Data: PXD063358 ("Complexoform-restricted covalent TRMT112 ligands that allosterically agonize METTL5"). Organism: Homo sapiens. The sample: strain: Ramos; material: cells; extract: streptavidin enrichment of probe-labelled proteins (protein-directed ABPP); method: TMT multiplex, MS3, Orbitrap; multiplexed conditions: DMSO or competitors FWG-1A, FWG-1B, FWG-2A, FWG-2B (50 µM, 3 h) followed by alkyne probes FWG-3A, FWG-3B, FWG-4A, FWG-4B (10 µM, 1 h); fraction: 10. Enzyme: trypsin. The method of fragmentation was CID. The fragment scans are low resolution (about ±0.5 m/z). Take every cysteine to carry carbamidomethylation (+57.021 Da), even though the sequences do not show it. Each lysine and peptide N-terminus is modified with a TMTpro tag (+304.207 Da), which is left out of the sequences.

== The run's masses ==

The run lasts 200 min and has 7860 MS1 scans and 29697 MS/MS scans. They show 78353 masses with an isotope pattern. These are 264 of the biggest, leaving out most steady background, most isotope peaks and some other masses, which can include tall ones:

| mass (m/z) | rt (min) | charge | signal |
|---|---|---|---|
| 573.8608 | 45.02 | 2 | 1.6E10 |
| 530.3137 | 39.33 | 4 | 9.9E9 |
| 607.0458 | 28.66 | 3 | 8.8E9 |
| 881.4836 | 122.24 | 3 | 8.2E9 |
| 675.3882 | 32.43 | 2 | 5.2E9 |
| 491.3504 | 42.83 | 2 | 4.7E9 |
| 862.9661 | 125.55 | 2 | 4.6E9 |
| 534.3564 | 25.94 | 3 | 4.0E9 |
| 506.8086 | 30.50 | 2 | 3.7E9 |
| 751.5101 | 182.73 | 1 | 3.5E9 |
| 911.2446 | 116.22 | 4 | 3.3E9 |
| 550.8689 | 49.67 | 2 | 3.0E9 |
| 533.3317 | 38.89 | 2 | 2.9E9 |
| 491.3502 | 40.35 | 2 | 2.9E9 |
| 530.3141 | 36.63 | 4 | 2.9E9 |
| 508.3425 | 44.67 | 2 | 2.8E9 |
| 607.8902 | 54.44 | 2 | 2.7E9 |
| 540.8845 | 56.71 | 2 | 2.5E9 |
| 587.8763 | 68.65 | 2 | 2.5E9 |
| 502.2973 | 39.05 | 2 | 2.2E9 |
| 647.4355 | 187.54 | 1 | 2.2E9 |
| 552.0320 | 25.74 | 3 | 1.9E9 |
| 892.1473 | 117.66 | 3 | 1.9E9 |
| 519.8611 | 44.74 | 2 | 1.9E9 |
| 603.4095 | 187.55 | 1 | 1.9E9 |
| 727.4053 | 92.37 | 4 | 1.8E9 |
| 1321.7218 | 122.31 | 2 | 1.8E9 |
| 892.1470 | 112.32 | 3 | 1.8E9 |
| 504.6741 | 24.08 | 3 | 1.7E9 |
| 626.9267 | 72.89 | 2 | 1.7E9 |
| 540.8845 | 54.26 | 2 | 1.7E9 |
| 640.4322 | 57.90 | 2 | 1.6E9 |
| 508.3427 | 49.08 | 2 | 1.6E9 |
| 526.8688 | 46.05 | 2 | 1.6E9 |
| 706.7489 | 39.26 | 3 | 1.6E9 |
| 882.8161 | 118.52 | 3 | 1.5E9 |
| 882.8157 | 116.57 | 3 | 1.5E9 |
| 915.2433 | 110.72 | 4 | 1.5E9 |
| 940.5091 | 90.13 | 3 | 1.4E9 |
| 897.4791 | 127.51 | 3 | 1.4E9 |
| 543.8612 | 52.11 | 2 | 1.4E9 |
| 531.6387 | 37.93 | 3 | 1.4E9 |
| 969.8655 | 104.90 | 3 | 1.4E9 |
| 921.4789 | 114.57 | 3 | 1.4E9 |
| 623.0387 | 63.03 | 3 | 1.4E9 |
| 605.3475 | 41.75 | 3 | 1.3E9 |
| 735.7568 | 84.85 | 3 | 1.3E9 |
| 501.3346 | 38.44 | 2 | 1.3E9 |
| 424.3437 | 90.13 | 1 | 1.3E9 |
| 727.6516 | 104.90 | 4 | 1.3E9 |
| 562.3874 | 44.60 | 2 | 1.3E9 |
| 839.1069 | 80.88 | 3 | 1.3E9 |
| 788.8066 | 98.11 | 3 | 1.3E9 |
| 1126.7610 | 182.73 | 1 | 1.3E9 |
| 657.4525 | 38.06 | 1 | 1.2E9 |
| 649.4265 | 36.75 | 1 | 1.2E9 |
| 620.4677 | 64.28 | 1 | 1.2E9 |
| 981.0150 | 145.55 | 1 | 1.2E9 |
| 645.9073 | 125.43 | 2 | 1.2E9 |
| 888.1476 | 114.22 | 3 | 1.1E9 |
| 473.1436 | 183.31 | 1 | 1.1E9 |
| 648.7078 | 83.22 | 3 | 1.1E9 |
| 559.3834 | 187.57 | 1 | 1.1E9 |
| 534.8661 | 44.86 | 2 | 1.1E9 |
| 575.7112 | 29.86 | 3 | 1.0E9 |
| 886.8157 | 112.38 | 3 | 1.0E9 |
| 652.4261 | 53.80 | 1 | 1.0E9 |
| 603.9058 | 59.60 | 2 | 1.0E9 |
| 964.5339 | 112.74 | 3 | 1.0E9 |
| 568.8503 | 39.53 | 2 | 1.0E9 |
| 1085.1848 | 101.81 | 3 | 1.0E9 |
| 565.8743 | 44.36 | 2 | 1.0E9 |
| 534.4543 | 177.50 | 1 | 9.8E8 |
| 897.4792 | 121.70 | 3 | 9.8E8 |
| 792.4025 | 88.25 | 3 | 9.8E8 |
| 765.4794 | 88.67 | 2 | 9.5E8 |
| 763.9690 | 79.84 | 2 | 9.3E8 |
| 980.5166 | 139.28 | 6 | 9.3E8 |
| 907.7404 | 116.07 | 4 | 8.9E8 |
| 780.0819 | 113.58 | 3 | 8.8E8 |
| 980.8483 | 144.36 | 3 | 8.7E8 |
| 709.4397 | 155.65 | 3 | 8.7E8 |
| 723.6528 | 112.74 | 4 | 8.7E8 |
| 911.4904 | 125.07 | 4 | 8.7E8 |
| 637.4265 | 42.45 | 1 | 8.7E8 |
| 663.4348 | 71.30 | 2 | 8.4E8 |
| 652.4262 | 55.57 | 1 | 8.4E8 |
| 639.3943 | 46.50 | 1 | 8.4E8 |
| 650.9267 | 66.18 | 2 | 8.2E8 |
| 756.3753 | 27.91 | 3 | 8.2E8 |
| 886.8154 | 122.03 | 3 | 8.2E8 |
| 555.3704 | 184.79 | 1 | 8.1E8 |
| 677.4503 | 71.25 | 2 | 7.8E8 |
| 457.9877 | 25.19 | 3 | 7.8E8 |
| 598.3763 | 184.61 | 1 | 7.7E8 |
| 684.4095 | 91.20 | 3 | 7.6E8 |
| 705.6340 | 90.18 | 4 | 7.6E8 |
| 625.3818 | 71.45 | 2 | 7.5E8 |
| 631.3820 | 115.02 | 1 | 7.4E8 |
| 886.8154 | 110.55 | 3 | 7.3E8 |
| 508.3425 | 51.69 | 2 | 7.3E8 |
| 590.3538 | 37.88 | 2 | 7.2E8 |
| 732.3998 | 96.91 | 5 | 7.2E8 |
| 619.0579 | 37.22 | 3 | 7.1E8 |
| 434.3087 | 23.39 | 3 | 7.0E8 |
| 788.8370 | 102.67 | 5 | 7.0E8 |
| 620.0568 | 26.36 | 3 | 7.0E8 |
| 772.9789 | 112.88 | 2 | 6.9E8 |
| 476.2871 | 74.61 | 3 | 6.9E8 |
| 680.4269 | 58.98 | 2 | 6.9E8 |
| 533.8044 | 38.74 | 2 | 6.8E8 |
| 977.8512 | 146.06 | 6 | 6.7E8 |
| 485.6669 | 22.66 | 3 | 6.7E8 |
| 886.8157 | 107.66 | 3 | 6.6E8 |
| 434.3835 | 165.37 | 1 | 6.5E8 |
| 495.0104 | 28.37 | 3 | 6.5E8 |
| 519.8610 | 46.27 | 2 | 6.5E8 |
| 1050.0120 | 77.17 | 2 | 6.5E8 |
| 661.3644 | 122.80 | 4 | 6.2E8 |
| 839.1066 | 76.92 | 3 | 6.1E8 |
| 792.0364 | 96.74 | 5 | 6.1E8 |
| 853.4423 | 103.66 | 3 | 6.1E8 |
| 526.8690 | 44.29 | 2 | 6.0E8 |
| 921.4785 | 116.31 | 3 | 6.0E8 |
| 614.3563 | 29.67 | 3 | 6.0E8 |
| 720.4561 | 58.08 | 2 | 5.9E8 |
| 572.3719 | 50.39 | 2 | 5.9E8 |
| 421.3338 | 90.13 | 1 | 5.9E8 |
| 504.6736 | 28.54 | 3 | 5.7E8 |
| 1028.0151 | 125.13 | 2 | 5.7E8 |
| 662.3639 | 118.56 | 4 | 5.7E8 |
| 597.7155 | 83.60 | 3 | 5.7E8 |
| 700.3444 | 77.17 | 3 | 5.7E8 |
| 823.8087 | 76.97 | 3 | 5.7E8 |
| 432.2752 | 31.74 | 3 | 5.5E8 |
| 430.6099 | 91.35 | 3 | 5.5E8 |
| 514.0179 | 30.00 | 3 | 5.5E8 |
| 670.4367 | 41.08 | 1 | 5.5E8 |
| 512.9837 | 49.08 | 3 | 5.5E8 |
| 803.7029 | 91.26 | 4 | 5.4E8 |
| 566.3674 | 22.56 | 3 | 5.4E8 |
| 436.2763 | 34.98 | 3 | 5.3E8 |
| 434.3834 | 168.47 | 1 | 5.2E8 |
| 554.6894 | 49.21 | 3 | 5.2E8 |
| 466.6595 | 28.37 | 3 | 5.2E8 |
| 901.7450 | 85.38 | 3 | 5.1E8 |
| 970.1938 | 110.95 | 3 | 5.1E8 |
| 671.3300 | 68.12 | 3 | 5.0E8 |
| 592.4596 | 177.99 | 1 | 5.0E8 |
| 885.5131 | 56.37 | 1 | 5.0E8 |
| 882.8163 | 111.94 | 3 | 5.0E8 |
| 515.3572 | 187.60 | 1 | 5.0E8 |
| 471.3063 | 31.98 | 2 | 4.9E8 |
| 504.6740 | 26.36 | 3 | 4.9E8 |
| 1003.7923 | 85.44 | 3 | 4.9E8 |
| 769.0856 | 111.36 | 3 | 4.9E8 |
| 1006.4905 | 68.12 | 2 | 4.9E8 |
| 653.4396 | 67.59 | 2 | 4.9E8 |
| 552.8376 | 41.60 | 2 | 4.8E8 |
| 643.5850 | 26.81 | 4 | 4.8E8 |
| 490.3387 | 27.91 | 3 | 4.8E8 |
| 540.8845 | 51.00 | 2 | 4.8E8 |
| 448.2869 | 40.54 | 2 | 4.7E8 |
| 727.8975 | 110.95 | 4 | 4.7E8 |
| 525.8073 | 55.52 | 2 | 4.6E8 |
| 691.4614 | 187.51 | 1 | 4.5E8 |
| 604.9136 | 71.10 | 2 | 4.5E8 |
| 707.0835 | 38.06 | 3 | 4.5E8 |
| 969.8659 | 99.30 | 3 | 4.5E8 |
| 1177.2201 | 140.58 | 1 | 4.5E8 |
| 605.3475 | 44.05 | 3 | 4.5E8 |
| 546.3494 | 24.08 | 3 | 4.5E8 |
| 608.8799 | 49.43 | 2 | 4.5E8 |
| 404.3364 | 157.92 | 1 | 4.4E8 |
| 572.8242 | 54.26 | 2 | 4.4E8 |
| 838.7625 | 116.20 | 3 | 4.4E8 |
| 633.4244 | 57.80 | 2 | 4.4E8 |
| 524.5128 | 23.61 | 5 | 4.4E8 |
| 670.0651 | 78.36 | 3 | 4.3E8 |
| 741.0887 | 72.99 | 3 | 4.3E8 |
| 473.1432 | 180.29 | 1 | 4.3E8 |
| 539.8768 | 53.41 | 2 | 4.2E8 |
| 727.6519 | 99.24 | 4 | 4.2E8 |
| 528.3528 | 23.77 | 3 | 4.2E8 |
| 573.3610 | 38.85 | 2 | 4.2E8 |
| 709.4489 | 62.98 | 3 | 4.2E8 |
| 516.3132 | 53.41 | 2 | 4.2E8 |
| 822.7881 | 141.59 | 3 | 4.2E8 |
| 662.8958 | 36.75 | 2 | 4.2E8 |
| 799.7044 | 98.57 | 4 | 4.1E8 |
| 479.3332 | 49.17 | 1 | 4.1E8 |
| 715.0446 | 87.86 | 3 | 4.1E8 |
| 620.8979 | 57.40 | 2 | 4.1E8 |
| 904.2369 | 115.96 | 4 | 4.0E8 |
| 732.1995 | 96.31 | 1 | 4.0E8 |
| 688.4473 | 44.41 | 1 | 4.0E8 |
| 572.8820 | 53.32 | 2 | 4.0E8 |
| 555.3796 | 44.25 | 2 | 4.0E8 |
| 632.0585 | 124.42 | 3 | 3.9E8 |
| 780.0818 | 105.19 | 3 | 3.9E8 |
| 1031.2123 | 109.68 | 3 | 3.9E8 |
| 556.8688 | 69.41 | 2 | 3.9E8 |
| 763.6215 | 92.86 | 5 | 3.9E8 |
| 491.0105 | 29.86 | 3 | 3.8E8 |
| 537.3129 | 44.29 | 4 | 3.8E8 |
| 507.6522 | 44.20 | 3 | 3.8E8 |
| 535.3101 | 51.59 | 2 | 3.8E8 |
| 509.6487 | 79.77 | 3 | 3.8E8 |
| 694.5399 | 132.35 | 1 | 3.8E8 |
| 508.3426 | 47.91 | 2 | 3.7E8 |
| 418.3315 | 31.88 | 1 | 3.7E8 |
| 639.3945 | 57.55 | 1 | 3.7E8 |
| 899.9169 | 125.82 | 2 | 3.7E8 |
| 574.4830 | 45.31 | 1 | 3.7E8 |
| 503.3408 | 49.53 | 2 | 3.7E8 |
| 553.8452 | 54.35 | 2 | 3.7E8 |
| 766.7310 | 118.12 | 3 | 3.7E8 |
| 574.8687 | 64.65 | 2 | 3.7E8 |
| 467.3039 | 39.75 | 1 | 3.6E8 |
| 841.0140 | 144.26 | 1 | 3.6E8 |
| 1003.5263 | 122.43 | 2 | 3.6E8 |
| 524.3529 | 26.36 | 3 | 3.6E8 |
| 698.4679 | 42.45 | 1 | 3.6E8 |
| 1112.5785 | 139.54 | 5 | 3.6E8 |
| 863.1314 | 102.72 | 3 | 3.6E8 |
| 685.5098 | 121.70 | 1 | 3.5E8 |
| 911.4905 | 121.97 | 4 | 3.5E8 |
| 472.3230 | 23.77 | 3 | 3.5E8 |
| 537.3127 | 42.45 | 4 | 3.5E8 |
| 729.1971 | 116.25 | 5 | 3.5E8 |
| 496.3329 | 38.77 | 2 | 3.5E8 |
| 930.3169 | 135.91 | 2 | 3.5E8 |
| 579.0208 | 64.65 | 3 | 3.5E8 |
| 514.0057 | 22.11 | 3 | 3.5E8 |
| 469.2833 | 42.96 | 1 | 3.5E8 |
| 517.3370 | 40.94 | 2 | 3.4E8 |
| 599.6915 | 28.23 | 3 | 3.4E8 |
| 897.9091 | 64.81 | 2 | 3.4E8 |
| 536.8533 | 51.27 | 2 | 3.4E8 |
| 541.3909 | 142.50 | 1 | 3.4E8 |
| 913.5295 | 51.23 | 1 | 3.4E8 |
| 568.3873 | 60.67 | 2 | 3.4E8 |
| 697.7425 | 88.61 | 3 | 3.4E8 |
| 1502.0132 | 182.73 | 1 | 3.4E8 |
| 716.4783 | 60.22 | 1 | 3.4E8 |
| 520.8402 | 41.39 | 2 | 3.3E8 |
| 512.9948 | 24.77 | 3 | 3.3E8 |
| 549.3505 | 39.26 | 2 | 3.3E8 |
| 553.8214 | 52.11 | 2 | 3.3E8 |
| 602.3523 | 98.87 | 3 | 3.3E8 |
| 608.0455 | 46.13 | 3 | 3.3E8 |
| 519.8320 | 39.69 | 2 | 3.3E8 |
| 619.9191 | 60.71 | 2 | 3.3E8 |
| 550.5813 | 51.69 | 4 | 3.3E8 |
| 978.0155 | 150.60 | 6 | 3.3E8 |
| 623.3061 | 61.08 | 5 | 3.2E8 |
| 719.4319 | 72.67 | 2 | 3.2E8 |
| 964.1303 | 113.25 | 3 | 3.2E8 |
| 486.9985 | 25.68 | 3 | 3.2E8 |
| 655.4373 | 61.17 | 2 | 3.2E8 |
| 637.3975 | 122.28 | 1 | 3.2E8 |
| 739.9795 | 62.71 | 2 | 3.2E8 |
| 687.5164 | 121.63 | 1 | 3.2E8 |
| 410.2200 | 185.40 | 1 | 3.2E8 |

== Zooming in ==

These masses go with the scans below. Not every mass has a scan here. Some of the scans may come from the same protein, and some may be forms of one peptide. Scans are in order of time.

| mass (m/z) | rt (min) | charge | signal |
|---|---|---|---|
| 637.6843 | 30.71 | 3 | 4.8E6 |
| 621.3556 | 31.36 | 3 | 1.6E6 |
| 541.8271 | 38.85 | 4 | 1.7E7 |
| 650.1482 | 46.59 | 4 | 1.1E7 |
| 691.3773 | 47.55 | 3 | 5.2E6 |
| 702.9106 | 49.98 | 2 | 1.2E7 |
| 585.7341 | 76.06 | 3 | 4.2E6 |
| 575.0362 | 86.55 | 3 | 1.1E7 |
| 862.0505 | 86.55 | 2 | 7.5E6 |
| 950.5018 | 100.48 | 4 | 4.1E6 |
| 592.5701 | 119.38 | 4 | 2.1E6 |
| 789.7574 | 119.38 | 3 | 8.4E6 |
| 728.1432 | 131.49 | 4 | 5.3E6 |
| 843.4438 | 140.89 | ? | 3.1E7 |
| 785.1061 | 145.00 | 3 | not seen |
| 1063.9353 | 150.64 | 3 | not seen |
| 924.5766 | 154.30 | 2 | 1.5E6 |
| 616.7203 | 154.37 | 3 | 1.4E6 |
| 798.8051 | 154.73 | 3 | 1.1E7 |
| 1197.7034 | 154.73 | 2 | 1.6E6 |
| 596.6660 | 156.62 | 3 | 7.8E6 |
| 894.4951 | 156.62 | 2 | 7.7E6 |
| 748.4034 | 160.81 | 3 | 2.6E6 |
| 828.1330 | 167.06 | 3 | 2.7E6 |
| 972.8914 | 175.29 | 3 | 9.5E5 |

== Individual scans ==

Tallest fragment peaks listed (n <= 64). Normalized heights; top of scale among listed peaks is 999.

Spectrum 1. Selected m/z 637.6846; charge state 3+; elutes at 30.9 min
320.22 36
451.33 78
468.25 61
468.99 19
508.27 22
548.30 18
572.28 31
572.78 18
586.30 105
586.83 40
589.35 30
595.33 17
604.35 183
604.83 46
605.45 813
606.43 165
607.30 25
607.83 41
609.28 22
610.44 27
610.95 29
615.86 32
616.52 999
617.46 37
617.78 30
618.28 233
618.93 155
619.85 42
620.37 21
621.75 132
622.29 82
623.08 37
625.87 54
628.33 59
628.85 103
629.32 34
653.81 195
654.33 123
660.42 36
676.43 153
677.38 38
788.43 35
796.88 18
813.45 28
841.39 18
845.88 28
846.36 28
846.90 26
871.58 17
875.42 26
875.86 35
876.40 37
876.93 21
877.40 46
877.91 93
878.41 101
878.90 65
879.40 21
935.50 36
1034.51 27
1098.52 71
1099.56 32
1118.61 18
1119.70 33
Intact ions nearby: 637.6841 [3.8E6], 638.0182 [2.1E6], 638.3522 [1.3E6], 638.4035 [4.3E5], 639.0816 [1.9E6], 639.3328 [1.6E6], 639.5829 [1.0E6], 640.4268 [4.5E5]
First choice: GNIAQM(+15.99)YHAPGK (very high)
Protein: Periodic tryptophan protein 2 homolog (PWP2, Q15269)
Marked peaks: y1 at 451.33; y2 at 508.27; b3 at 589.35; y3 at 605.45; y3 iso1 at 606.43; b8^2+ at 618.28; b9^2+ at 653.81; b4 at 660.42; y4 at 676.43; y4 iso1 at 677.38; b5 at 788.43; y5 at 813.45; b6 at 935.50; b7 at 1098.52; b7 iso1 at 1099.56

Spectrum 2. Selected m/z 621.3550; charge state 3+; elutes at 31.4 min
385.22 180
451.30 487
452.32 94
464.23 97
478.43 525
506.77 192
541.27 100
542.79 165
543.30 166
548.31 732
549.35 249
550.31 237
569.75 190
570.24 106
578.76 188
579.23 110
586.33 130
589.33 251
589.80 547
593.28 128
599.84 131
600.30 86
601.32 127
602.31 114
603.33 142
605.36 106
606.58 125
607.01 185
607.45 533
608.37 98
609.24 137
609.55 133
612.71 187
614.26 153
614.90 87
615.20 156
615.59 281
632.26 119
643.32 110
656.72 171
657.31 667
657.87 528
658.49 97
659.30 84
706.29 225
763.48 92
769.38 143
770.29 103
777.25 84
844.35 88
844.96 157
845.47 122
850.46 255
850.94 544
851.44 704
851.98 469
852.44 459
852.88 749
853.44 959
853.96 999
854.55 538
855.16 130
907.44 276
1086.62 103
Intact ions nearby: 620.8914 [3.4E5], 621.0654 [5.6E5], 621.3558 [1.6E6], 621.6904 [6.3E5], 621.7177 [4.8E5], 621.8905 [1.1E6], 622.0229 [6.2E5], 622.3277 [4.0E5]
First choice: AQQHWGSGVGVK (very high)
Protein: DNA polymerase delta subunit 2 (POLD2, P49005)
Marked peaks: b4^2+ at 385.22; y1 at 451.30; y1 iso1 at 452.32; b5^2+ at 478.43; b6^2+ at 506.77; b8^2+ at 578.76; y3-18 at 589.33; y3 at 607.45; y3 iso1 at 608.37; b3-18 at 614.26; b3 at 632.26; b10^2+ at 657.31; b11^2+ or y4 at 706.29; y5 at 763.48; b4 at 769.38; y6 at 850.46; y7 at 907.44

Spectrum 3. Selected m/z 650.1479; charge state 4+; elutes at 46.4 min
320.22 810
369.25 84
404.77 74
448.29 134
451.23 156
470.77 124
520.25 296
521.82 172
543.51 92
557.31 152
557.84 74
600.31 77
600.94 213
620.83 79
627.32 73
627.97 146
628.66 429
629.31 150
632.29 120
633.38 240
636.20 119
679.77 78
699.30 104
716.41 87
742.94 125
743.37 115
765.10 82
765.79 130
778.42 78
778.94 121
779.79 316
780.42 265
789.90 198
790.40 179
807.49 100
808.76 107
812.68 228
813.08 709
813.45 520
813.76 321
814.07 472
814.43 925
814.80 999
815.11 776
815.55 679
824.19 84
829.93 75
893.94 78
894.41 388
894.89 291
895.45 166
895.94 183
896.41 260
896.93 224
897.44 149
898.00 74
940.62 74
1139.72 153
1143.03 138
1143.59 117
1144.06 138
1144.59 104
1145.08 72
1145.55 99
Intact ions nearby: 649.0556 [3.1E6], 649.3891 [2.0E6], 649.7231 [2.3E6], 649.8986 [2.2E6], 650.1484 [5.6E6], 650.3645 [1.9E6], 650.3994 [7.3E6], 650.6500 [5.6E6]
First choice: KASFASASAEVGKK (very high)
Protein: Ribosomal RNA-processing protein 8 (RRP8, O43159)
Marked peaks: b1^2+ at 369.25; b2^2+ at 404.77; b3^2+ at 448.29; y1 at 451.23; b4^2+ at 521.82; b5^2+ at 557.31; b6^2+ at 600.94; b7-18^2+ at 627.32; b8^2+ at 679.77; y8^2+ at 699.30; y9^2+ at 742.94; y10^2+ at 778.94; b10^2+ at 779.79; b11^2+ at 829.93; y3 at 940.62

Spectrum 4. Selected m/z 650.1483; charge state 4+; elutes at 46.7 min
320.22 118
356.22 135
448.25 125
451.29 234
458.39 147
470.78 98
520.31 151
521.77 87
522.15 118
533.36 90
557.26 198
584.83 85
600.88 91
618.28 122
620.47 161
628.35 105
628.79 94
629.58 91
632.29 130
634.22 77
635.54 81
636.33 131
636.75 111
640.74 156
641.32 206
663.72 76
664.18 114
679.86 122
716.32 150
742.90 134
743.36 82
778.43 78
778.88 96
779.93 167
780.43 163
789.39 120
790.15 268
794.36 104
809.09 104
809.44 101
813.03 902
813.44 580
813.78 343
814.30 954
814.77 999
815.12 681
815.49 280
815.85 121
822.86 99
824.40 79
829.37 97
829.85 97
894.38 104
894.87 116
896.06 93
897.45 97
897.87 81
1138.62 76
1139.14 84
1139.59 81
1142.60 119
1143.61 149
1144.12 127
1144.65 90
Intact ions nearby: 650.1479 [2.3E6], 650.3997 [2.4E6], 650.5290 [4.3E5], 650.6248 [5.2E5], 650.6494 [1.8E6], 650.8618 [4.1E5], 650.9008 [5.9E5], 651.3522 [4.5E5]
The same precursor as scan 3 and at about the same time. Shared peaks include scan 3's b3^2+, b6^2+, b8^2+, b10^2+, b11^2+, y1 and y9^2+.
First choice: KASFASASAEVGKK (very high)
Protein: Ribosomal RNA-processing protein 8 (RRP8, O43159)
Marked peaks: b3^2+ at 448.25; y1 at 451.29; b6^2+ at 600.88; b7^2+ at 636.33; y7^2+ at 664.18; b8^2+ at 679.86; y9^2+ at 742.90; y10^2+ at 778.43; b10^2+ at 779.93; b11^2+ at 829.85

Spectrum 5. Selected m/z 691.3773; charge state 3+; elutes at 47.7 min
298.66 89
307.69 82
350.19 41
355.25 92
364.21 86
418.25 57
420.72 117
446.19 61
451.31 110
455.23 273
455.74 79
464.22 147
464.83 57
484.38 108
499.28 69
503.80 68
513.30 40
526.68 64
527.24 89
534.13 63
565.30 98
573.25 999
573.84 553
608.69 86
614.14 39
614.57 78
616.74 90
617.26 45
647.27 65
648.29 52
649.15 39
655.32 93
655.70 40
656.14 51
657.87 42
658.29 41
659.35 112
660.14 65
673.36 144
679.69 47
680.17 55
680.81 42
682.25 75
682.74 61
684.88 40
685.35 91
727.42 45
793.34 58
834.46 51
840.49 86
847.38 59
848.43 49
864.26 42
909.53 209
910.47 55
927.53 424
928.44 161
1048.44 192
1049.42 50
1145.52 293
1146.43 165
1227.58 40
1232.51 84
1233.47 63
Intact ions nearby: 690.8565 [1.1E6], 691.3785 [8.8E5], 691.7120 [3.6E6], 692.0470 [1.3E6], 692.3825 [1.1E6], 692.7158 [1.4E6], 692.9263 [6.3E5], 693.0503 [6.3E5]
First choice: AHTLLSPPSANNATFAR (very high)
Protein: DNA polymerase delta subunit 2 (POLD2, P49005)
Marked peaks: b3^2+ at 307.69; b4^2+ at 364.21; b5^2+ at 420.72; b6^2+ at 464.22; b2 at 513.30; y5 at 565.30; y11^2+ at 573.25; y12^2+ at 616.74; y13^2+ at 673.36; parent-18^3+ at 685.35; b4 at 727.42; y7 at 793.34; b5 or b14^2+ at 840.49; y8-17 at 847.38; b6-18 at 909.53; b6-18 iso1 at 910.47; b6 at 927.53; b6 iso1 at 928.44; y10 at 1048.44; y10 iso1 at 1049.42; y11 at 1145.52; y11 iso1 at 1146.43; y12 at 1232.51; y12 iso1 at 1233.47

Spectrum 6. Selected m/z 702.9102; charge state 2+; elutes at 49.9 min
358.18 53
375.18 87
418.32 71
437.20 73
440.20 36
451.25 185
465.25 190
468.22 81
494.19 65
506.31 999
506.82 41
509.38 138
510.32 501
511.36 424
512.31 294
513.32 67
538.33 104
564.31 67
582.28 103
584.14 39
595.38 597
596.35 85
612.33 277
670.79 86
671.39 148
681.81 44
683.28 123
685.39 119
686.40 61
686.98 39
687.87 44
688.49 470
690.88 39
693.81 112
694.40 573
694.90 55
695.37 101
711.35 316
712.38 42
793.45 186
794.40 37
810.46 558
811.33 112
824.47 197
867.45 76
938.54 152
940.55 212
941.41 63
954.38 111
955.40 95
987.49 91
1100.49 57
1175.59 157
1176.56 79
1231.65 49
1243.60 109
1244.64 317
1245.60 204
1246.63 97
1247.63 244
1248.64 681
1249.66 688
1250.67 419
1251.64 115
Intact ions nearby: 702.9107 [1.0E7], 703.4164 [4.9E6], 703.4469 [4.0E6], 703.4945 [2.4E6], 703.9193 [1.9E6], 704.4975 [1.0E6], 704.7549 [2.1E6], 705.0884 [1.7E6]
First choice: CFVVGSK (very high)
Protein: Periodic tryptophan protein 2 homolog (PWP2, Q15269)
Marked peaks: a1 at 437.20; y1 at 451.25; b1 at 465.25; y2 at 538.33; y3 at 595.38; y3 iso1 at 596.35; b2 at 612.33; a3 at 683.28; parent-18^2+ at 693.81; y4 at 694.40; b3 at 711.35; b3 iso1 at 712.38; y5 at 793.45; y5 iso1 at 794.40; b4 at 810.46; b4 iso1 at 811.33; b5 at 867.45; y6 at 940.55; y6 iso1 at 941.41; b6 at 954.38

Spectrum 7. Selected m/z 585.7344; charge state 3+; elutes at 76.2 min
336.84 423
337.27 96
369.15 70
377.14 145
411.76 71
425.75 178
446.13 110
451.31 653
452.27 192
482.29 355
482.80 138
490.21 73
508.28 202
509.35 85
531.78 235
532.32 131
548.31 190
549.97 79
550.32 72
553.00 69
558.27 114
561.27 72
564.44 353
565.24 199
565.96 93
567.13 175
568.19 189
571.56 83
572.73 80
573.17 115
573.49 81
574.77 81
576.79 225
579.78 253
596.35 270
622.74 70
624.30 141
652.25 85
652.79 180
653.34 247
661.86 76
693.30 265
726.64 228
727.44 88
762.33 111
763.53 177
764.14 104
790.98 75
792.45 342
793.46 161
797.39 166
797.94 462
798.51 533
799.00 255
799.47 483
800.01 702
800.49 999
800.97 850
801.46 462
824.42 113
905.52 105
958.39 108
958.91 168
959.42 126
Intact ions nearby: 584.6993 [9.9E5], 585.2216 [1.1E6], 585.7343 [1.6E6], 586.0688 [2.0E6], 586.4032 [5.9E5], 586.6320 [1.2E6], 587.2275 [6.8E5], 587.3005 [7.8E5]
First choice: KLLVELK (very high)
Protein: Structural maintenance of chromosomes flexible hinge domain-containing protein 1 (SMCHD1, A6NHR9)
Marked peaks: b1^2+ at 369.15; b2^2+ at 425.75; y1 at 451.31; y1 iso1 at 452.27; b3^2+ at 482.29; b4^2+ at 531.78; y2 at 564.44; parent-18^3+ at 579.78; b5^2+ at 596.35; y3 at 693.30; y4 at 792.45; y4 iso1 at 793.46; y5 at 905.52

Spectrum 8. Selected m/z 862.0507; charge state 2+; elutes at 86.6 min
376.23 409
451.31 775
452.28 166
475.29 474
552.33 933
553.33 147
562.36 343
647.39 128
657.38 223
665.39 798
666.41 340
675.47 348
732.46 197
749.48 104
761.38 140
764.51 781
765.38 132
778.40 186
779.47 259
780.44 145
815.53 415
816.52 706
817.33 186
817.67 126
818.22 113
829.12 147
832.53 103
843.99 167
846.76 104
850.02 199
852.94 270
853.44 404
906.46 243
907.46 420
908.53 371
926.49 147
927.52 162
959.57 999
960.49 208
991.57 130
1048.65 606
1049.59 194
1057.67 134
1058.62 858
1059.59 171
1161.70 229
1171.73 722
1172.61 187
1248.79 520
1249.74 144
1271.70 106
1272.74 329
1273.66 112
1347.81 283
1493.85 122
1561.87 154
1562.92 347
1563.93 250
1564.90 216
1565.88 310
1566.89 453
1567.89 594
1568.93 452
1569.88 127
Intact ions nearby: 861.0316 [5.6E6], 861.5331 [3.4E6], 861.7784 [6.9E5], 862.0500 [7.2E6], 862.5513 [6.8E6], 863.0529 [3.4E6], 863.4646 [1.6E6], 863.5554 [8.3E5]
First choice: AVSLGQVVITK (very high)
Protein: Lysine-specific demethylase 4B (KDM4B, O94953)
Marked peaks: b1 at 376.23; y1 at 451.31; y1 iso1 at 452.28; b2 at 475.29; y2 at 552.33; y2 iso1 at 553.33; b3 at 562.36; a4 or y3-18 at 647.39; b4-18 at 657.38; y3 at 665.39; y3 iso1 at 666.41; b4 at 675.47; b5 at 732.46; y4 at 764.51; y4 iso1 at 765.38; a6 at 832.53; parent-18^2+ at 852.94; b7 at 959.57; b7 iso1 at 960.49; y6 at 991.57; y7 at 1048.65; y7 iso1 at 1049.59; b8 at 1058.62; b8 iso1 at 1059.59; y8 at 1161.70; b9 at 1171.73; b9 iso1 at 1172.61; y9 at 1248.79; y9 iso1 at 1249.74; b10 at 1272.74; b10 iso1 at 1273.66; y10 at 1347.81

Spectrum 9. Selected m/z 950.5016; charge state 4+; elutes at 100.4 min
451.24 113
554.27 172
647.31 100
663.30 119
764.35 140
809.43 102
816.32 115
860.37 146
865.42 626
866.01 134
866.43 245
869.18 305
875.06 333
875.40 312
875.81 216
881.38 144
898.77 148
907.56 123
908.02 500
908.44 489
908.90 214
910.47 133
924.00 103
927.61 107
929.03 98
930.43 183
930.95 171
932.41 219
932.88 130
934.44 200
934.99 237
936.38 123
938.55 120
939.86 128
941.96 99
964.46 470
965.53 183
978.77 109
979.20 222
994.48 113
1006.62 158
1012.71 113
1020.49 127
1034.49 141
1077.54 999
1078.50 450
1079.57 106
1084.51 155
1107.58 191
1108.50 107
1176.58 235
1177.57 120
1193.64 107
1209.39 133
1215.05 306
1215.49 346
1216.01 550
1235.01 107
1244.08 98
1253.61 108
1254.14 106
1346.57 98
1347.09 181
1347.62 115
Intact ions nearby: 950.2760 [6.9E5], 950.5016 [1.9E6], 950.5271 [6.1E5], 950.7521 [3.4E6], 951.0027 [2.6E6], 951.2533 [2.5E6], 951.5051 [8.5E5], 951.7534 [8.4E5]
First choice: VNYQANIWALKEEGCTHVIVTTACGSLR (very high)
Protein: S-methyl-5'-thioadenosine phosphorylase (MTAP, Q13126)
Marked peaks: y6 at 663.30; y7 at 764.35; b4 at 809.43; y15^2+ at 816.32; y8 at 865.42; b17^3+ at 875.06; y16^2+ at 881.38; b18^3+ at 908.44; y9 at 964.46; y9 iso1 at 965.53; b6 at 994.48; y10 at 1077.54; y10 iso1 at 1078.50; b7 at 1107.58; b7 iso1 at 1108.50; y11 at 1176.58; y11 iso1 at 1177.57; y20^2+ at 1253.61

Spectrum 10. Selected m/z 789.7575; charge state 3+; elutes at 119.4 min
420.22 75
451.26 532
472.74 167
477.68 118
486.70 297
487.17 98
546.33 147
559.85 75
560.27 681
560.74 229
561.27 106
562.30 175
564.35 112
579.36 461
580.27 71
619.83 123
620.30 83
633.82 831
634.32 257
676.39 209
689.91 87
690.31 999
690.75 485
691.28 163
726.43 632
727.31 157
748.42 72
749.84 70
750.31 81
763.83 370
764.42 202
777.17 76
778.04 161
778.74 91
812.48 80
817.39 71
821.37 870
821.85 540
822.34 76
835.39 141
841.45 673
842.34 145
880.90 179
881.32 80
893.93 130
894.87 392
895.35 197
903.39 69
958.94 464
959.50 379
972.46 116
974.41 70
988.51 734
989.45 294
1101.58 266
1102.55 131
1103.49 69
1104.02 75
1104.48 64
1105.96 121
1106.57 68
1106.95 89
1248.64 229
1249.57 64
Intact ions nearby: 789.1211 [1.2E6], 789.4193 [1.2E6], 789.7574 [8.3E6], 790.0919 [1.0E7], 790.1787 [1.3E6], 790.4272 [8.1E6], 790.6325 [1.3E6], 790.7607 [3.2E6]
First choice: DLTNSHFFLFDFQK (very high)
Protein: Ribosomal RNA-processing protein 8 (RRP8, O43159)
Marked peaks: b1 at 420.22; y1 at 451.26; b6^2+ at 486.70; b7^2+ at 560.27; y2-17 at 562.30; y2 at 579.36; y2 iso1 at 580.27; b8^2+ at 633.82; b3 at 634.32; b9^2+ at 690.31; y3 at 726.43; y3 iso1 at 727.31; b4 at 748.42; b10^2+ at 763.83; b11-18^2+ at 812.48; b5-18 at 817.39; b11^2+ at 821.37; b5 at 835.39; y4 at 841.45; y4 iso1 at 842.34; b12^2+ at 894.87; b13^2+ at 958.94; b6 at 972.46; y13^2+ at 974.41; y5 at 988.51; y5 iso1 at 989.45; y6 at 1101.58; y6 iso1 at 1102.55; y7 at 1248.64

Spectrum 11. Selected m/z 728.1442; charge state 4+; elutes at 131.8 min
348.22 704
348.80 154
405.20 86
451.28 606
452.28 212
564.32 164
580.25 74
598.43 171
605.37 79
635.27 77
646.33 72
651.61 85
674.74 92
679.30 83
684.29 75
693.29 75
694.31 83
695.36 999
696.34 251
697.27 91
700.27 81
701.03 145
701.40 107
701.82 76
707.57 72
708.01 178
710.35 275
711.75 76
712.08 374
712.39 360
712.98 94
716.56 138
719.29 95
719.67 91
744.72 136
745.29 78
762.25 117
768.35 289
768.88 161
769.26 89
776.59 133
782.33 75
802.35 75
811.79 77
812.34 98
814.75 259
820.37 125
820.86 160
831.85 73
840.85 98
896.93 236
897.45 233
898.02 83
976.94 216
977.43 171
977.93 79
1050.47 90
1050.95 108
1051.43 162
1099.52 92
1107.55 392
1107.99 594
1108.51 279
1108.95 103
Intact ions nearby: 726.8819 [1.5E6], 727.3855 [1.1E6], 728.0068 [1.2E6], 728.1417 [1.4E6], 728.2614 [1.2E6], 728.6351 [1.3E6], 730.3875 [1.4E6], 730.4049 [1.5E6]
First choice: LLDVLSGHEGPISGLCFNPM(+15.99)K via the M+1 peak (very high)
Protein: Periodic tryptophan protein 2 homolog (PWP2, Q15269)
Marked peaks: y3^2+ at 348.22; y1 at 451.28; y1 iso1 at 452.28; y2-18 at 580.25; y2 at 598.43; b3 at 646.33; y3 at 695.36; y3 iso1 at 696.34; b11^2+ at 712.08; b4 at 745.29; b12^2+ at 768.35; y12^2+ at 820.86; b15^2+ at 896.93; b16^2+ at 976.94; b17^2+ at 1050.95; b18^2+ at 1107.99

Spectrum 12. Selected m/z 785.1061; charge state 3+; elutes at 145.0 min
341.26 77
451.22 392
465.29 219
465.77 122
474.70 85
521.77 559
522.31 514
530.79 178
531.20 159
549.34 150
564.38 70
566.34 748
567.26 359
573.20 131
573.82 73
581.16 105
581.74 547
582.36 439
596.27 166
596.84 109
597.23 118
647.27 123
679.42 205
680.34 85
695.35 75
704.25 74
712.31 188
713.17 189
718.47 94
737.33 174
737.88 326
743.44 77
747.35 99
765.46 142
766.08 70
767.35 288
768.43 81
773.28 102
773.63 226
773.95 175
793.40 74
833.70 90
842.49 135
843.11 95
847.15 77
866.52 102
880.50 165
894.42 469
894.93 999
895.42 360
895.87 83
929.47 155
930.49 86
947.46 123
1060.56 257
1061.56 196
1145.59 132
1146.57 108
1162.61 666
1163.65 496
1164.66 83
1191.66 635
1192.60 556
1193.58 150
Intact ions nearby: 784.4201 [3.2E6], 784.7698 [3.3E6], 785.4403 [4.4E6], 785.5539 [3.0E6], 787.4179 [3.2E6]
First choice: LEWLTLMPNASNLDK (very high)
Protein: Isoform 2 of Extended synaptotagmin-2 (ESYT2, A0FGR8-2) (or a close relative)
Marked peaks: y1 at 451.22; y2-17 at 549.34; y2 at 566.34; y2 iso1 at 567.26; y8^2+ at 581.74; b7^2+ at 596.27; y9^2+ at 647.27; y3 at 679.42; y3 iso1 at 680.34; y10^2+ at 704.25; b10^2+ at 737.88; y4 at 793.40; y5 at 880.50; b13^2+ at 894.93; b5-18 at 929.47; b5-18 iso1 at 930.49; b5 at 947.46; b6 at 1060.56; b6 iso1 at 1061.56; y8-17 at 1145.59; y8-17 iso1 at 1146.57; y8 at 1162.61; y8 iso1 at 1163.65; b7 at 1191.66; b7 iso1 at 1192.60

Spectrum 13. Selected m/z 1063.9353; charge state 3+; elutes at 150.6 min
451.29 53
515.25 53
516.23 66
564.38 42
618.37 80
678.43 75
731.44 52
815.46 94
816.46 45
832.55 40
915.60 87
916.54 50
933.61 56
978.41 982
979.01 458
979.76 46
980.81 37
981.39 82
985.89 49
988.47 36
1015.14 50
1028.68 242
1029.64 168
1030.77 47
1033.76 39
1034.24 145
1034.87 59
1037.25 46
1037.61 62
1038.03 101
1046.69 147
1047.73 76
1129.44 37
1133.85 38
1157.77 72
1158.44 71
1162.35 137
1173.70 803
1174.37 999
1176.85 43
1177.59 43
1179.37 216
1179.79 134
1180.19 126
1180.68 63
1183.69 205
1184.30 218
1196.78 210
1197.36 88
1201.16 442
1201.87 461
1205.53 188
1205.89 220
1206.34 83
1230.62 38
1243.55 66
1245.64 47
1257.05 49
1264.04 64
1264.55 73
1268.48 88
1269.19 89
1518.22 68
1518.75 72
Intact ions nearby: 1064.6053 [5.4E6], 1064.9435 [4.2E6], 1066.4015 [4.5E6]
First choice: SLLLTTIPQIGSTEWSETLHNLK (high)
Protein: S-methyl-5'-thioadenosine phosphorylase (MTAP, Q13126)
Marked peaks: y1 at 451.29; y2 at 564.38; b3 at 618.37; y3 at 678.43; b4 at 731.44; y4 at 815.46; y4 iso1 at 816.46; b5 at 832.55; b6-18 at 915.60; b6-18 iso1 at 916.54; b6 at 933.61; b7-18 at 1028.68; b7 at 1046.69; b7 iso1 at 1047.73; y17^2+ at 1129.44; y18^2+ at 1179.79; y8 at 1245.64

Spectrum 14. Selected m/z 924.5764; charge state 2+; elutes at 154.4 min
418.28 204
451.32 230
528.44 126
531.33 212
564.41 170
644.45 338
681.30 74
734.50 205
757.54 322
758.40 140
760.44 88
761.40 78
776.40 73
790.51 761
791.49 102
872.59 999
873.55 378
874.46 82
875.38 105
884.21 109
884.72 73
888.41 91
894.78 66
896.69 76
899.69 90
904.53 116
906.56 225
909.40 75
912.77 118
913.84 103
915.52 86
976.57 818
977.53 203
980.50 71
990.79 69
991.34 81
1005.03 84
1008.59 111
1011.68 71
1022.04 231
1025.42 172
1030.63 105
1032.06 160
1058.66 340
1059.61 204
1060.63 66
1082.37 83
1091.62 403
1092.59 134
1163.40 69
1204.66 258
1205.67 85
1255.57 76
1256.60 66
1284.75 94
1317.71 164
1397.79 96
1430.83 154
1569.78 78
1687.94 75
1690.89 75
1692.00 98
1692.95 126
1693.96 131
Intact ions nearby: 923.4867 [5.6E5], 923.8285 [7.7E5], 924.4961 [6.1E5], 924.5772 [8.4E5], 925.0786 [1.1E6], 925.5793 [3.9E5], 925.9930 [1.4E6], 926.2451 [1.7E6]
First choice: LLLIDWPELK (very high)
Protein: Structural maintenance of chromosomes flexible hinge domain-containing protein 1 (SMCHD1, A6NHR9)
Marked peaks: b1 at 418.28; y1 at 451.32; b2 at 531.33; y2 at 564.41; b3 at 644.45; b4 at 757.54; b4 iso1 at 758.40; y4 at 790.51; y4 iso1 at 791.49; b5 at 872.59; b5 iso1 at 873.55; parent-18^2+ at 915.52; y5 at 976.57; y5 iso1 at 977.53; a6 at 1030.63; b6 at 1058.66; b6 iso1 at 1059.61; y6 at 1091.62; y6 iso1 at 1092.59; y7 at 1204.66; y7 iso1 at 1205.67; b8 at 1284.75; y8 at 1317.71; b9 at 1397.79; y9 at 1430.83

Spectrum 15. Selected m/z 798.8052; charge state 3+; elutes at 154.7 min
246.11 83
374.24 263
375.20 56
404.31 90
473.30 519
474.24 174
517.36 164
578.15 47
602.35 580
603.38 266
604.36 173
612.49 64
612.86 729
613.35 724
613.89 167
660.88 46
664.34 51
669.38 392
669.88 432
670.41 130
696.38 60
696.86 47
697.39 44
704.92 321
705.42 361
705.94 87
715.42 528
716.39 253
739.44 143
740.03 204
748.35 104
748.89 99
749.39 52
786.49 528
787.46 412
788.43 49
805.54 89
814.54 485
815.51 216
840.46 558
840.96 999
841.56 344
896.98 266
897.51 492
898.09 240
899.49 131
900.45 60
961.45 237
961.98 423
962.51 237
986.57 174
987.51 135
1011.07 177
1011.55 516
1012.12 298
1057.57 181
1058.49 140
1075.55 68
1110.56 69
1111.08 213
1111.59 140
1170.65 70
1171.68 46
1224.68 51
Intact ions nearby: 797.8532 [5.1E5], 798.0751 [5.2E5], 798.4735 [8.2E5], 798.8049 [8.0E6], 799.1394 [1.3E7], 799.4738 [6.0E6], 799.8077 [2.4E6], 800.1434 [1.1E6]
First choice: VLSPLPAGNALASLALEVQAR (very high)
Protein: Tubulin epsilon and delta complex protein 1 (TEDC1, Q86SX3)
Marked peaks: y2 at 246.11; y3 at 374.24; y3 iso1 at 375.20; b1 at 404.31; y4 at 473.30; y4 iso1 at 474.24; b2 at 517.36; y5 at 602.35; y5 iso1 at 603.38; y12-18^2+ at 612.49; b10^2+ at 612.86; b11^2+ at 669.88; b12^2+ at 705.42; y6 at 715.42; y6 iso1 at 716.39; b13-18^2+ at 739.44; b13^2+ at 748.35; y7 at 786.49; b5 at 814.54; b5 iso1 at 815.51; b15^2+ at 840.96; b16^2+ at 897.51; y8 at 899.49; y8 iso1 at 900.45; b17^2+ at 961.98; y9 at 986.57; y9 iso1 at 987.51; b18^2+ at 1011.55; y10 at 1057.57; y10 iso1 at 1058.49; b20^2+ at 1111.08; y11 at 1170.65; y11 iso1 at 1171.68

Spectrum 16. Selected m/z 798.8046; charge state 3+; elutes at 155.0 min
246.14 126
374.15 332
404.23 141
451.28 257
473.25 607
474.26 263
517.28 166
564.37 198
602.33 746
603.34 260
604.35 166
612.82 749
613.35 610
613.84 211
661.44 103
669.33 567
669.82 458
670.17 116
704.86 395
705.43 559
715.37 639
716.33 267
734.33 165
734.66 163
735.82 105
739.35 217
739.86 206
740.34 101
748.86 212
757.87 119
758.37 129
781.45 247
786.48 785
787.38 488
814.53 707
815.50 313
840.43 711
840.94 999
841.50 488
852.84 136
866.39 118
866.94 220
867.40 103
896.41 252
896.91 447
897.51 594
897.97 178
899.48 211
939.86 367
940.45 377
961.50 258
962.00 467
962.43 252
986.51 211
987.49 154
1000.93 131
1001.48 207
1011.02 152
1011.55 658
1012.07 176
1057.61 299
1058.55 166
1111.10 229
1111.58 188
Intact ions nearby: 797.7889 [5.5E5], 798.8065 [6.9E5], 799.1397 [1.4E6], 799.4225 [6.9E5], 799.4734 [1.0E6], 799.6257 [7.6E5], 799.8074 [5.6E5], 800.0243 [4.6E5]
The same precursor as scan 15 and at about the same time. The peaks in common include scan 15's y3, y4, y5, y6, y7, y8, y9 and y10.
First choice: VLSPLPAGNALASLALEVQAR (very high)
Protein: Tubulin epsilon and delta complex protein 1 (TEDC1, Q86SX3)
Marked peaks: y2 at 246.14; y3 at 374.15; b1 at 404.23; y4 at 473.25; y4 iso1 at 474.26; b2 at 517.28; y5 at 602.33; y5 iso1 at 603.34; b10^2+ at 612.82; b11^2+ at 669.33; b12^2+ at 704.86; y6 at 715.37; y6 iso1 at 716.33; y7 at 786.48; y7 iso1 at 787.38; b5 at 814.53; b5 iso1 at 815.50; b15^2+ at 840.94; b16^2+ at 897.51; y8 at 899.48; y19^2+ at 939.86; b17^2+ at 962.00; y9 at 986.51; y9 iso1 at 987.49; b18^2+ at 1011.55; y10 at 1057.61; y10 iso1 at 1058.55; b20^2+ at 1111.10

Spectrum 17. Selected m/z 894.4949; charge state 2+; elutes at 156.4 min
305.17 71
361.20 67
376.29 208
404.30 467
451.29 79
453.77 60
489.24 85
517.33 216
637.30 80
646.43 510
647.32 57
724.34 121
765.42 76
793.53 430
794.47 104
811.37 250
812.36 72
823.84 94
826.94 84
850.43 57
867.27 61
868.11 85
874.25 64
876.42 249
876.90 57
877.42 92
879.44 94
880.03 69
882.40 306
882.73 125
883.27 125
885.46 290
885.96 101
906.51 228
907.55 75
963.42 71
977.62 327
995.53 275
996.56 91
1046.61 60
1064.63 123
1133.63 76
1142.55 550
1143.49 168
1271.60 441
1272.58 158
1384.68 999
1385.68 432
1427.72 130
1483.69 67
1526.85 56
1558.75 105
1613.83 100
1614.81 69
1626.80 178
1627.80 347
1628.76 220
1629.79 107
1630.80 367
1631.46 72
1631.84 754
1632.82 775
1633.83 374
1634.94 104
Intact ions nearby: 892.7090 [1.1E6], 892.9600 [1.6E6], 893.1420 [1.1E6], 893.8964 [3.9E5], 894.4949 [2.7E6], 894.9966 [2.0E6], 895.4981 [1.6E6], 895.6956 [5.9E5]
First choice: VLEFLASSFEVSR (very high)
Protein: Periodic tryptophan protein 2 homolog (PWP2, Q15269)
Marked peaks: y3 at 361.20; a1 at 376.29; b1 at 404.30; a2 or y9-18^2+ at 489.24; b2 at 517.33; y5 at 637.30; b3 at 646.43; b3 iso1 at 647.32; y6 at 724.34; a4 at 765.42; b4 at 793.53; b4 iso1 at 794.47; y7 at 811.37; y7 iso1 at 812.36; y8 at 882.40; parent-18^2+ at 885.46; b5 at 906.51; b5 iso1 at 907.55; b6 at 977.62; y9 at 995.53; y9 iso1 at 996.56; b7-18 at 1046.61; b7 at 1064.63; b8-18 at 1133.63; y10 at 1142.55; y10 iso1 at 1143.49; y11 at 1271.60; y11 iso1 at 1272.58; y12 at 1384.68; y12 iso1 at 1385.68; b10 at 1427.72; b11 at 1526.85; b12 at 1613.83; b12 iso1 at 1614.81

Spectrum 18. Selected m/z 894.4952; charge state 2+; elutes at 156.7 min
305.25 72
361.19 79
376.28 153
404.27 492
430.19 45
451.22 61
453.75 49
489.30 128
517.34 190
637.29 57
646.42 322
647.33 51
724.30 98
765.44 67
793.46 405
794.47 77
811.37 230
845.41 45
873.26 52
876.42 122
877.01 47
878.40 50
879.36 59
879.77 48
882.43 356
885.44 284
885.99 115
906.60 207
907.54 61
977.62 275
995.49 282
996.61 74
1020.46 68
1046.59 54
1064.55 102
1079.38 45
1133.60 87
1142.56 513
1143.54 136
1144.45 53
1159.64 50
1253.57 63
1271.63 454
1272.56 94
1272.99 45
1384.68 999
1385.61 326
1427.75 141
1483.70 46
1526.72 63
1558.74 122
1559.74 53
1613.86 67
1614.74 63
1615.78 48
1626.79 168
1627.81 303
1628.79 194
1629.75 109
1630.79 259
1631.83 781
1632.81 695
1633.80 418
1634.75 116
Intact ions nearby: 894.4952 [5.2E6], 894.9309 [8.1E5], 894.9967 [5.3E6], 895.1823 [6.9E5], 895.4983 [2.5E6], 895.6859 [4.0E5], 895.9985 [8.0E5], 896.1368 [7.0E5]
Same precursor as scan 17 and at about the same time. The peaks in common include that scan's y5, y6, y7, y8, y9, y10, y11 and y12.
First choice: VLEFLASSFEVSR (very high)
Protein: Periodic tryptophan protein 2 homolog (PWP2, Q15269)
Marked peaks: y3 at 361.19; a1 at 376.28; b1 at 404.27; a2 or y9-18^2+ at 489.30; b2 at 517.34; y5 at 637.29; b3 at 646.42; b3 iso1 at 647.33; y6 at 724.30; a4 at 765.44; b4 at 793.46; b4 iso1 at 794.47; y7 at 811.37; y8 at 882.43; parent-18^2+ at 885.44; b5 at 906.60; b5 iso1 at 907.54; b6 at 977.62; y9 at 995.49; y9 iso1 at 996.61; b7-18 at 1046.59; b7 at 1064.55; b8-18 at 1133.60; y10 at 1142.56; y10 iso1 at 1143.54; y11-18 at 1253.57; y11 at 1271.63; y11 iso1 at 1272.56; y12 at 1384.68; y12 iso1 at 1385.61; b10 at 1427.75; b11 at 1526.72; b12 at 1613.86; b12 iso1 at 1614.74

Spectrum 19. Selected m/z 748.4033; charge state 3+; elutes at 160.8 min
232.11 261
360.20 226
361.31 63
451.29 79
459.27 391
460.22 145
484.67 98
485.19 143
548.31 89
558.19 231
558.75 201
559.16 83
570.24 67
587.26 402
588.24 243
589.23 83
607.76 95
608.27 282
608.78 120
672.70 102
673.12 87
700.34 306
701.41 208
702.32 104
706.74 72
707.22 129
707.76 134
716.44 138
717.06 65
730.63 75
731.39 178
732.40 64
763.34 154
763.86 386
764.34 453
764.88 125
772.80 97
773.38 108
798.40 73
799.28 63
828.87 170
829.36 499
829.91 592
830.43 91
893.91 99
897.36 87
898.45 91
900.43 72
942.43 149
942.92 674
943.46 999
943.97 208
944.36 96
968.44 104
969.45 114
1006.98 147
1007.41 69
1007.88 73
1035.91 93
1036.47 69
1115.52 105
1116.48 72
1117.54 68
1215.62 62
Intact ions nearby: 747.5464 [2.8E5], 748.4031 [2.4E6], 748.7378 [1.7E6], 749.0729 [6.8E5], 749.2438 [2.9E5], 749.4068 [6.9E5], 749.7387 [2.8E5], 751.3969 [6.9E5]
First choice: SQDYVAFVESLLQVQGR (high)
Protein: Lysine-specific demethylase 4B (KDM4B, O94953)
Marked peaks: y2 at 232.11; y3 at 360.20; y3 iso1 at 361.31; y4 at 459.27; y4 iso1 at 460.22; y5-17 at 570.24; y5 at 587.26; b8^2+ at 608.27; y6 at 700.34; b10-18^2+ at 706.74; b11-18^2+ at 763.34; b4 at 798.40; b12^2+ at 829.36; b5 at 897.36; y8 at 900.43; b14^2+ at 942.92; b6 at 968.44; b15^2+ at 1006.98; b7 at 1115.52; b7 iso1 at 1116.48

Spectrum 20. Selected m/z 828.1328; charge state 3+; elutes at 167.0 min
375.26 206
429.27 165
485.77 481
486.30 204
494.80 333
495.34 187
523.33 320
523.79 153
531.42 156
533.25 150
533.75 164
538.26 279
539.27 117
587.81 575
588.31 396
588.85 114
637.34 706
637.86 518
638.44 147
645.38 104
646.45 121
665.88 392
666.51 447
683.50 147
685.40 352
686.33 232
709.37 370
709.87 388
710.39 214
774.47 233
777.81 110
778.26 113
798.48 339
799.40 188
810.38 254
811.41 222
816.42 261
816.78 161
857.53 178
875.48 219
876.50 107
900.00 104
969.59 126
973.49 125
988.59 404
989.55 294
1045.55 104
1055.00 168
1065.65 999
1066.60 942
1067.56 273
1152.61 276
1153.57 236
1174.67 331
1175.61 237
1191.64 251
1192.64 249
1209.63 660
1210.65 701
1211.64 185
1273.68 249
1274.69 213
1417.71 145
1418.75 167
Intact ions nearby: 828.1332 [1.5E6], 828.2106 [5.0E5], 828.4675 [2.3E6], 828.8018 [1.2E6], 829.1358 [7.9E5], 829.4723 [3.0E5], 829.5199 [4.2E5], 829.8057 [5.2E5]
First choice: LLNETLGEVGSPGLLFYSLR (very high)
Protein: Importin-4 (IPO4, Q8TEX9)
Marked peaks: y3 at 375.26; b2 at 531.42; y4 at 538.26; y4 iso1 at 539.27; b3 at 645.38; b10^2+ at 665.88; y5 at 685.40; b11^2+ at 709.87; b4 at 774.47; y6 at 798.48; y6 iso1 at 799.40; b5-18 at 857.53; b5 at 875.48; b5 iso1 at 876.50; b15^2+ at 900.00; b6 at 988.59; b6 iso1 at 989.55; b7 or b17-18^2+ at 1045.55; y9 at 1065.65; y10 at 1152.61; y10 iso1 at 1153.57; b8 at 1174.67; b8 iso1 at 1175.61; y11-18 at 1191.64; y11 at 1209.63; b9 at 1273.68; b9 iso1 at 1274.69; b11 at 1417.71

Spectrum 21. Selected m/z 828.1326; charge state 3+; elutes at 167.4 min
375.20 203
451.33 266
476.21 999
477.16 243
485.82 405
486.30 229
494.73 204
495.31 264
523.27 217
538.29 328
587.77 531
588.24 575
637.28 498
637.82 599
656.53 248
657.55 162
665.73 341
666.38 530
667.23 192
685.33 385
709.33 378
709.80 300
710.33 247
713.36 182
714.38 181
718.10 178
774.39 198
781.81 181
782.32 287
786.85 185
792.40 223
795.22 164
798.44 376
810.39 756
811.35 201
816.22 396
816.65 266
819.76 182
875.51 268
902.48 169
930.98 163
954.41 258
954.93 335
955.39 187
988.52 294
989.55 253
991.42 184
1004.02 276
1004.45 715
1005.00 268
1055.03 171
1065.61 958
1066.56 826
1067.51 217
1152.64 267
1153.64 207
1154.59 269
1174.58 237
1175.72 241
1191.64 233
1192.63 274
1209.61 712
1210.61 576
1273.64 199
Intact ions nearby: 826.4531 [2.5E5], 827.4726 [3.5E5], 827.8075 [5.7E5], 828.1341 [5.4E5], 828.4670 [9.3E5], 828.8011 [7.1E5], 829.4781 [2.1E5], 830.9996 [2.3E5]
The same precursor as scan 20 and at about the same time. Shared peaks include that scan's b9, y3, y4, y5, y6, y9, y10 and y11.
First choice: LLNETLGEVGSPGLLFYSLR (very high)
Protein: Importin-4 (IPO4, Q8TEX9)
Marked peaks: y3 at 375.20; y4 at 538.29; b10^2+ at 666.38; y5 at 685.33; b11^2+ at 709.33; b4 at 774.39; y6 at 798.44; b5 at 875.51; b6 at 988.52; b17^2+ at 1055.03; y9 at 1065.61; y10 at 1152.64; y10 iso1 at 1153.64; b19^2+ at 1154.59; b8 at 1174.58; y11-18 at 1191.64; y11-17 at 1192.63; y11 at 1209.61; y11 iso1 at 1210.61; b9 at 1273.64

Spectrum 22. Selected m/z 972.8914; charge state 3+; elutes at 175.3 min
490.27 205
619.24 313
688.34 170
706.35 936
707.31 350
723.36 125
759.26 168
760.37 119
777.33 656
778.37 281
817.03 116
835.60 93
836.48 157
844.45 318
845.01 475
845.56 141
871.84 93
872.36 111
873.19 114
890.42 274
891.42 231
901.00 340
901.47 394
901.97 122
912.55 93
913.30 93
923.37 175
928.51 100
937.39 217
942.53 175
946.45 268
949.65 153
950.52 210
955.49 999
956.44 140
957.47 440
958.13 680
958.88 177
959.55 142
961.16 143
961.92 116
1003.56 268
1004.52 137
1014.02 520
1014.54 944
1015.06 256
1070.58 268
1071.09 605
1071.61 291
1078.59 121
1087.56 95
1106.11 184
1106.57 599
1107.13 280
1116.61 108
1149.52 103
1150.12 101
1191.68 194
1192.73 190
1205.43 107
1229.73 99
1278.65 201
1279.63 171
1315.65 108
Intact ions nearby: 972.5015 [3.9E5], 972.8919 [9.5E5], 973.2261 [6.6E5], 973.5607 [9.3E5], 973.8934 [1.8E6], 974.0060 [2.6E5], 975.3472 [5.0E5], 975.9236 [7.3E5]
First choice: ITGM(+15.99)LLELSPAQLLLLLASEDSLR (very high)
Protein: E3 ubiquitin-protein ligase UBR5 (UBR5, O95071)
Marked peaks: y4 at 490.27; y5 at 619.24; y6-18 or b10^2+ at 688.34; y6 at 706.35; y6 iso1 at 707.31; b4 at 723.36; y7 at 777.33; y7 iso1 at 778.37; b13-18^2+ at 835.60; b5 at 836.48; b13^2+ at 844.45; y8 at 890.42; b14^2+ at 901.47; b15^2+ at 957.47; y9 at 1003.56; y9 iso1 at 1004.52; b16^2+ at 1014.54; b17^2+ at 1071.09; b7 at 1078.59; b18^2+ at 1106.57; y10 at 1116.61; b19^2+ at 1150.12; b8 at 1191.68; y11 at 1229.73; b9 at 1278.65; b9 iso1 at 1279.63; b22^2+ at 1315.65

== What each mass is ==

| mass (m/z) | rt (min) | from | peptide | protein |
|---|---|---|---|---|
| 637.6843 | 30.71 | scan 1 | GNIAQM(+15.99)YHAPGK | PWP2 |
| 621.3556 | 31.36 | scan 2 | AQQHWGSGVGVK | POLD2 |
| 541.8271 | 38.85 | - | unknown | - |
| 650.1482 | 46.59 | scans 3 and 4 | KASFASASAEVGKK | RRP8 |
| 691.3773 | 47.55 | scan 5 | AHTLLSPPSANNATFAR | POLD2 |
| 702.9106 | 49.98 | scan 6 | CFVVGSK | PWP2 |
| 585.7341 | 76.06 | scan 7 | KLLVELK | SMCHD1 |
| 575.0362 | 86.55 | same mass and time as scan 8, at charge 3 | AVSLGQVVITK | KDM4B |
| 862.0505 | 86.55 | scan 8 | AVSLGQVVITK | KDM4B |
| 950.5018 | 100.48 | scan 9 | VNYQANIWALKEEGCTHVIVTTACGSLR | MTAP |
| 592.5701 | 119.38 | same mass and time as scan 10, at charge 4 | DLTNSHFFLFDFQK | RRP8 |
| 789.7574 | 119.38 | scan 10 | DLTNSHFFLFDFQK | RRP8 |
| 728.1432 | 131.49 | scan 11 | LLDVLSGHEGPISGLCFNPM(+15.99)K via the M+1 peak | PWP2 |
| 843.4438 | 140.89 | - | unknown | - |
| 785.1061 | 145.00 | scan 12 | LEWLTLMPNASNLDK | ESYT2 (or a close relative) |
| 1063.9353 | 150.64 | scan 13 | SLLLTTIPQIGSTEWSETLHNLK | MTAP |
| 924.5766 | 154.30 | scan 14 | LLLIDWPELK | SMCHD1 |
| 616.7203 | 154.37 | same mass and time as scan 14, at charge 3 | LLLIDWPELK | SMCHD1 |
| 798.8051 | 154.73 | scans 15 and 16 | VLSPLPAGNALASLALEVQAR | TEDC1 |
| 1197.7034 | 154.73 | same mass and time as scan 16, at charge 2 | VLSPLPAGNALASLALEVQAR | TEDC1 |
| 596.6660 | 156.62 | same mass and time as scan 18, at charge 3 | VLEFLASSFEVSR | PWP2 |
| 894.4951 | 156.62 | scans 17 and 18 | VLEFLASSFEVSR | PWP2 |
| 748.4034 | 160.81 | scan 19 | SQDYVAFVESLLQVQGR | KDM4B |
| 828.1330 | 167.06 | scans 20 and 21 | LLNETLGEVGSPGLLFYSLR | IPO4 |
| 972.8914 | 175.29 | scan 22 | ITGM(+15.99)LLELSPAQLLLLLASEDSLR | UBR5 |

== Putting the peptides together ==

- Scans 1, 6, 11, 17 and 18: 4 peptides of Periodic tryptophan protein 2 homolog (PWP2, Q15269). These scans cover residues 116-127, 158-164, 493-513 and 802-814 of its 919 residues.
- Scans 2 and 5: 2 peptides of DNA polymerase delta subunit 2 (POLD2, P49005). These scans cover residues 10-26 and 69-80 of its 469 residues.
- Scans 3, 4 and 10: 2 peptides of Ribosomal RNA-processing protein 8 (RRP8, O43159). These scans cover residues 78-91 and 418-431 of its 456 residues.
- Scans 7 and 14: 2 peptides of Structural maintenance of chromosomes flexible hinge domain-containing protein 1 (SMCHD1, A6NHR9). These scans cover residues 743-749 and 1257-1266 of its 2005 residues.
- Scans 8 and 19: 2 peptides of Lysine-specific demethylase 4B (KDM4B, O94953). These scans cover residues 918-928 and 1075-1091 of its 1096 residues.
- Scans 9 and 13: 2 peptides of S-methyl-5'-thioadenosine phosphorylase (MTAP, Q13126). These scans cover residues 72-99 and 249-271 of its 283 residues.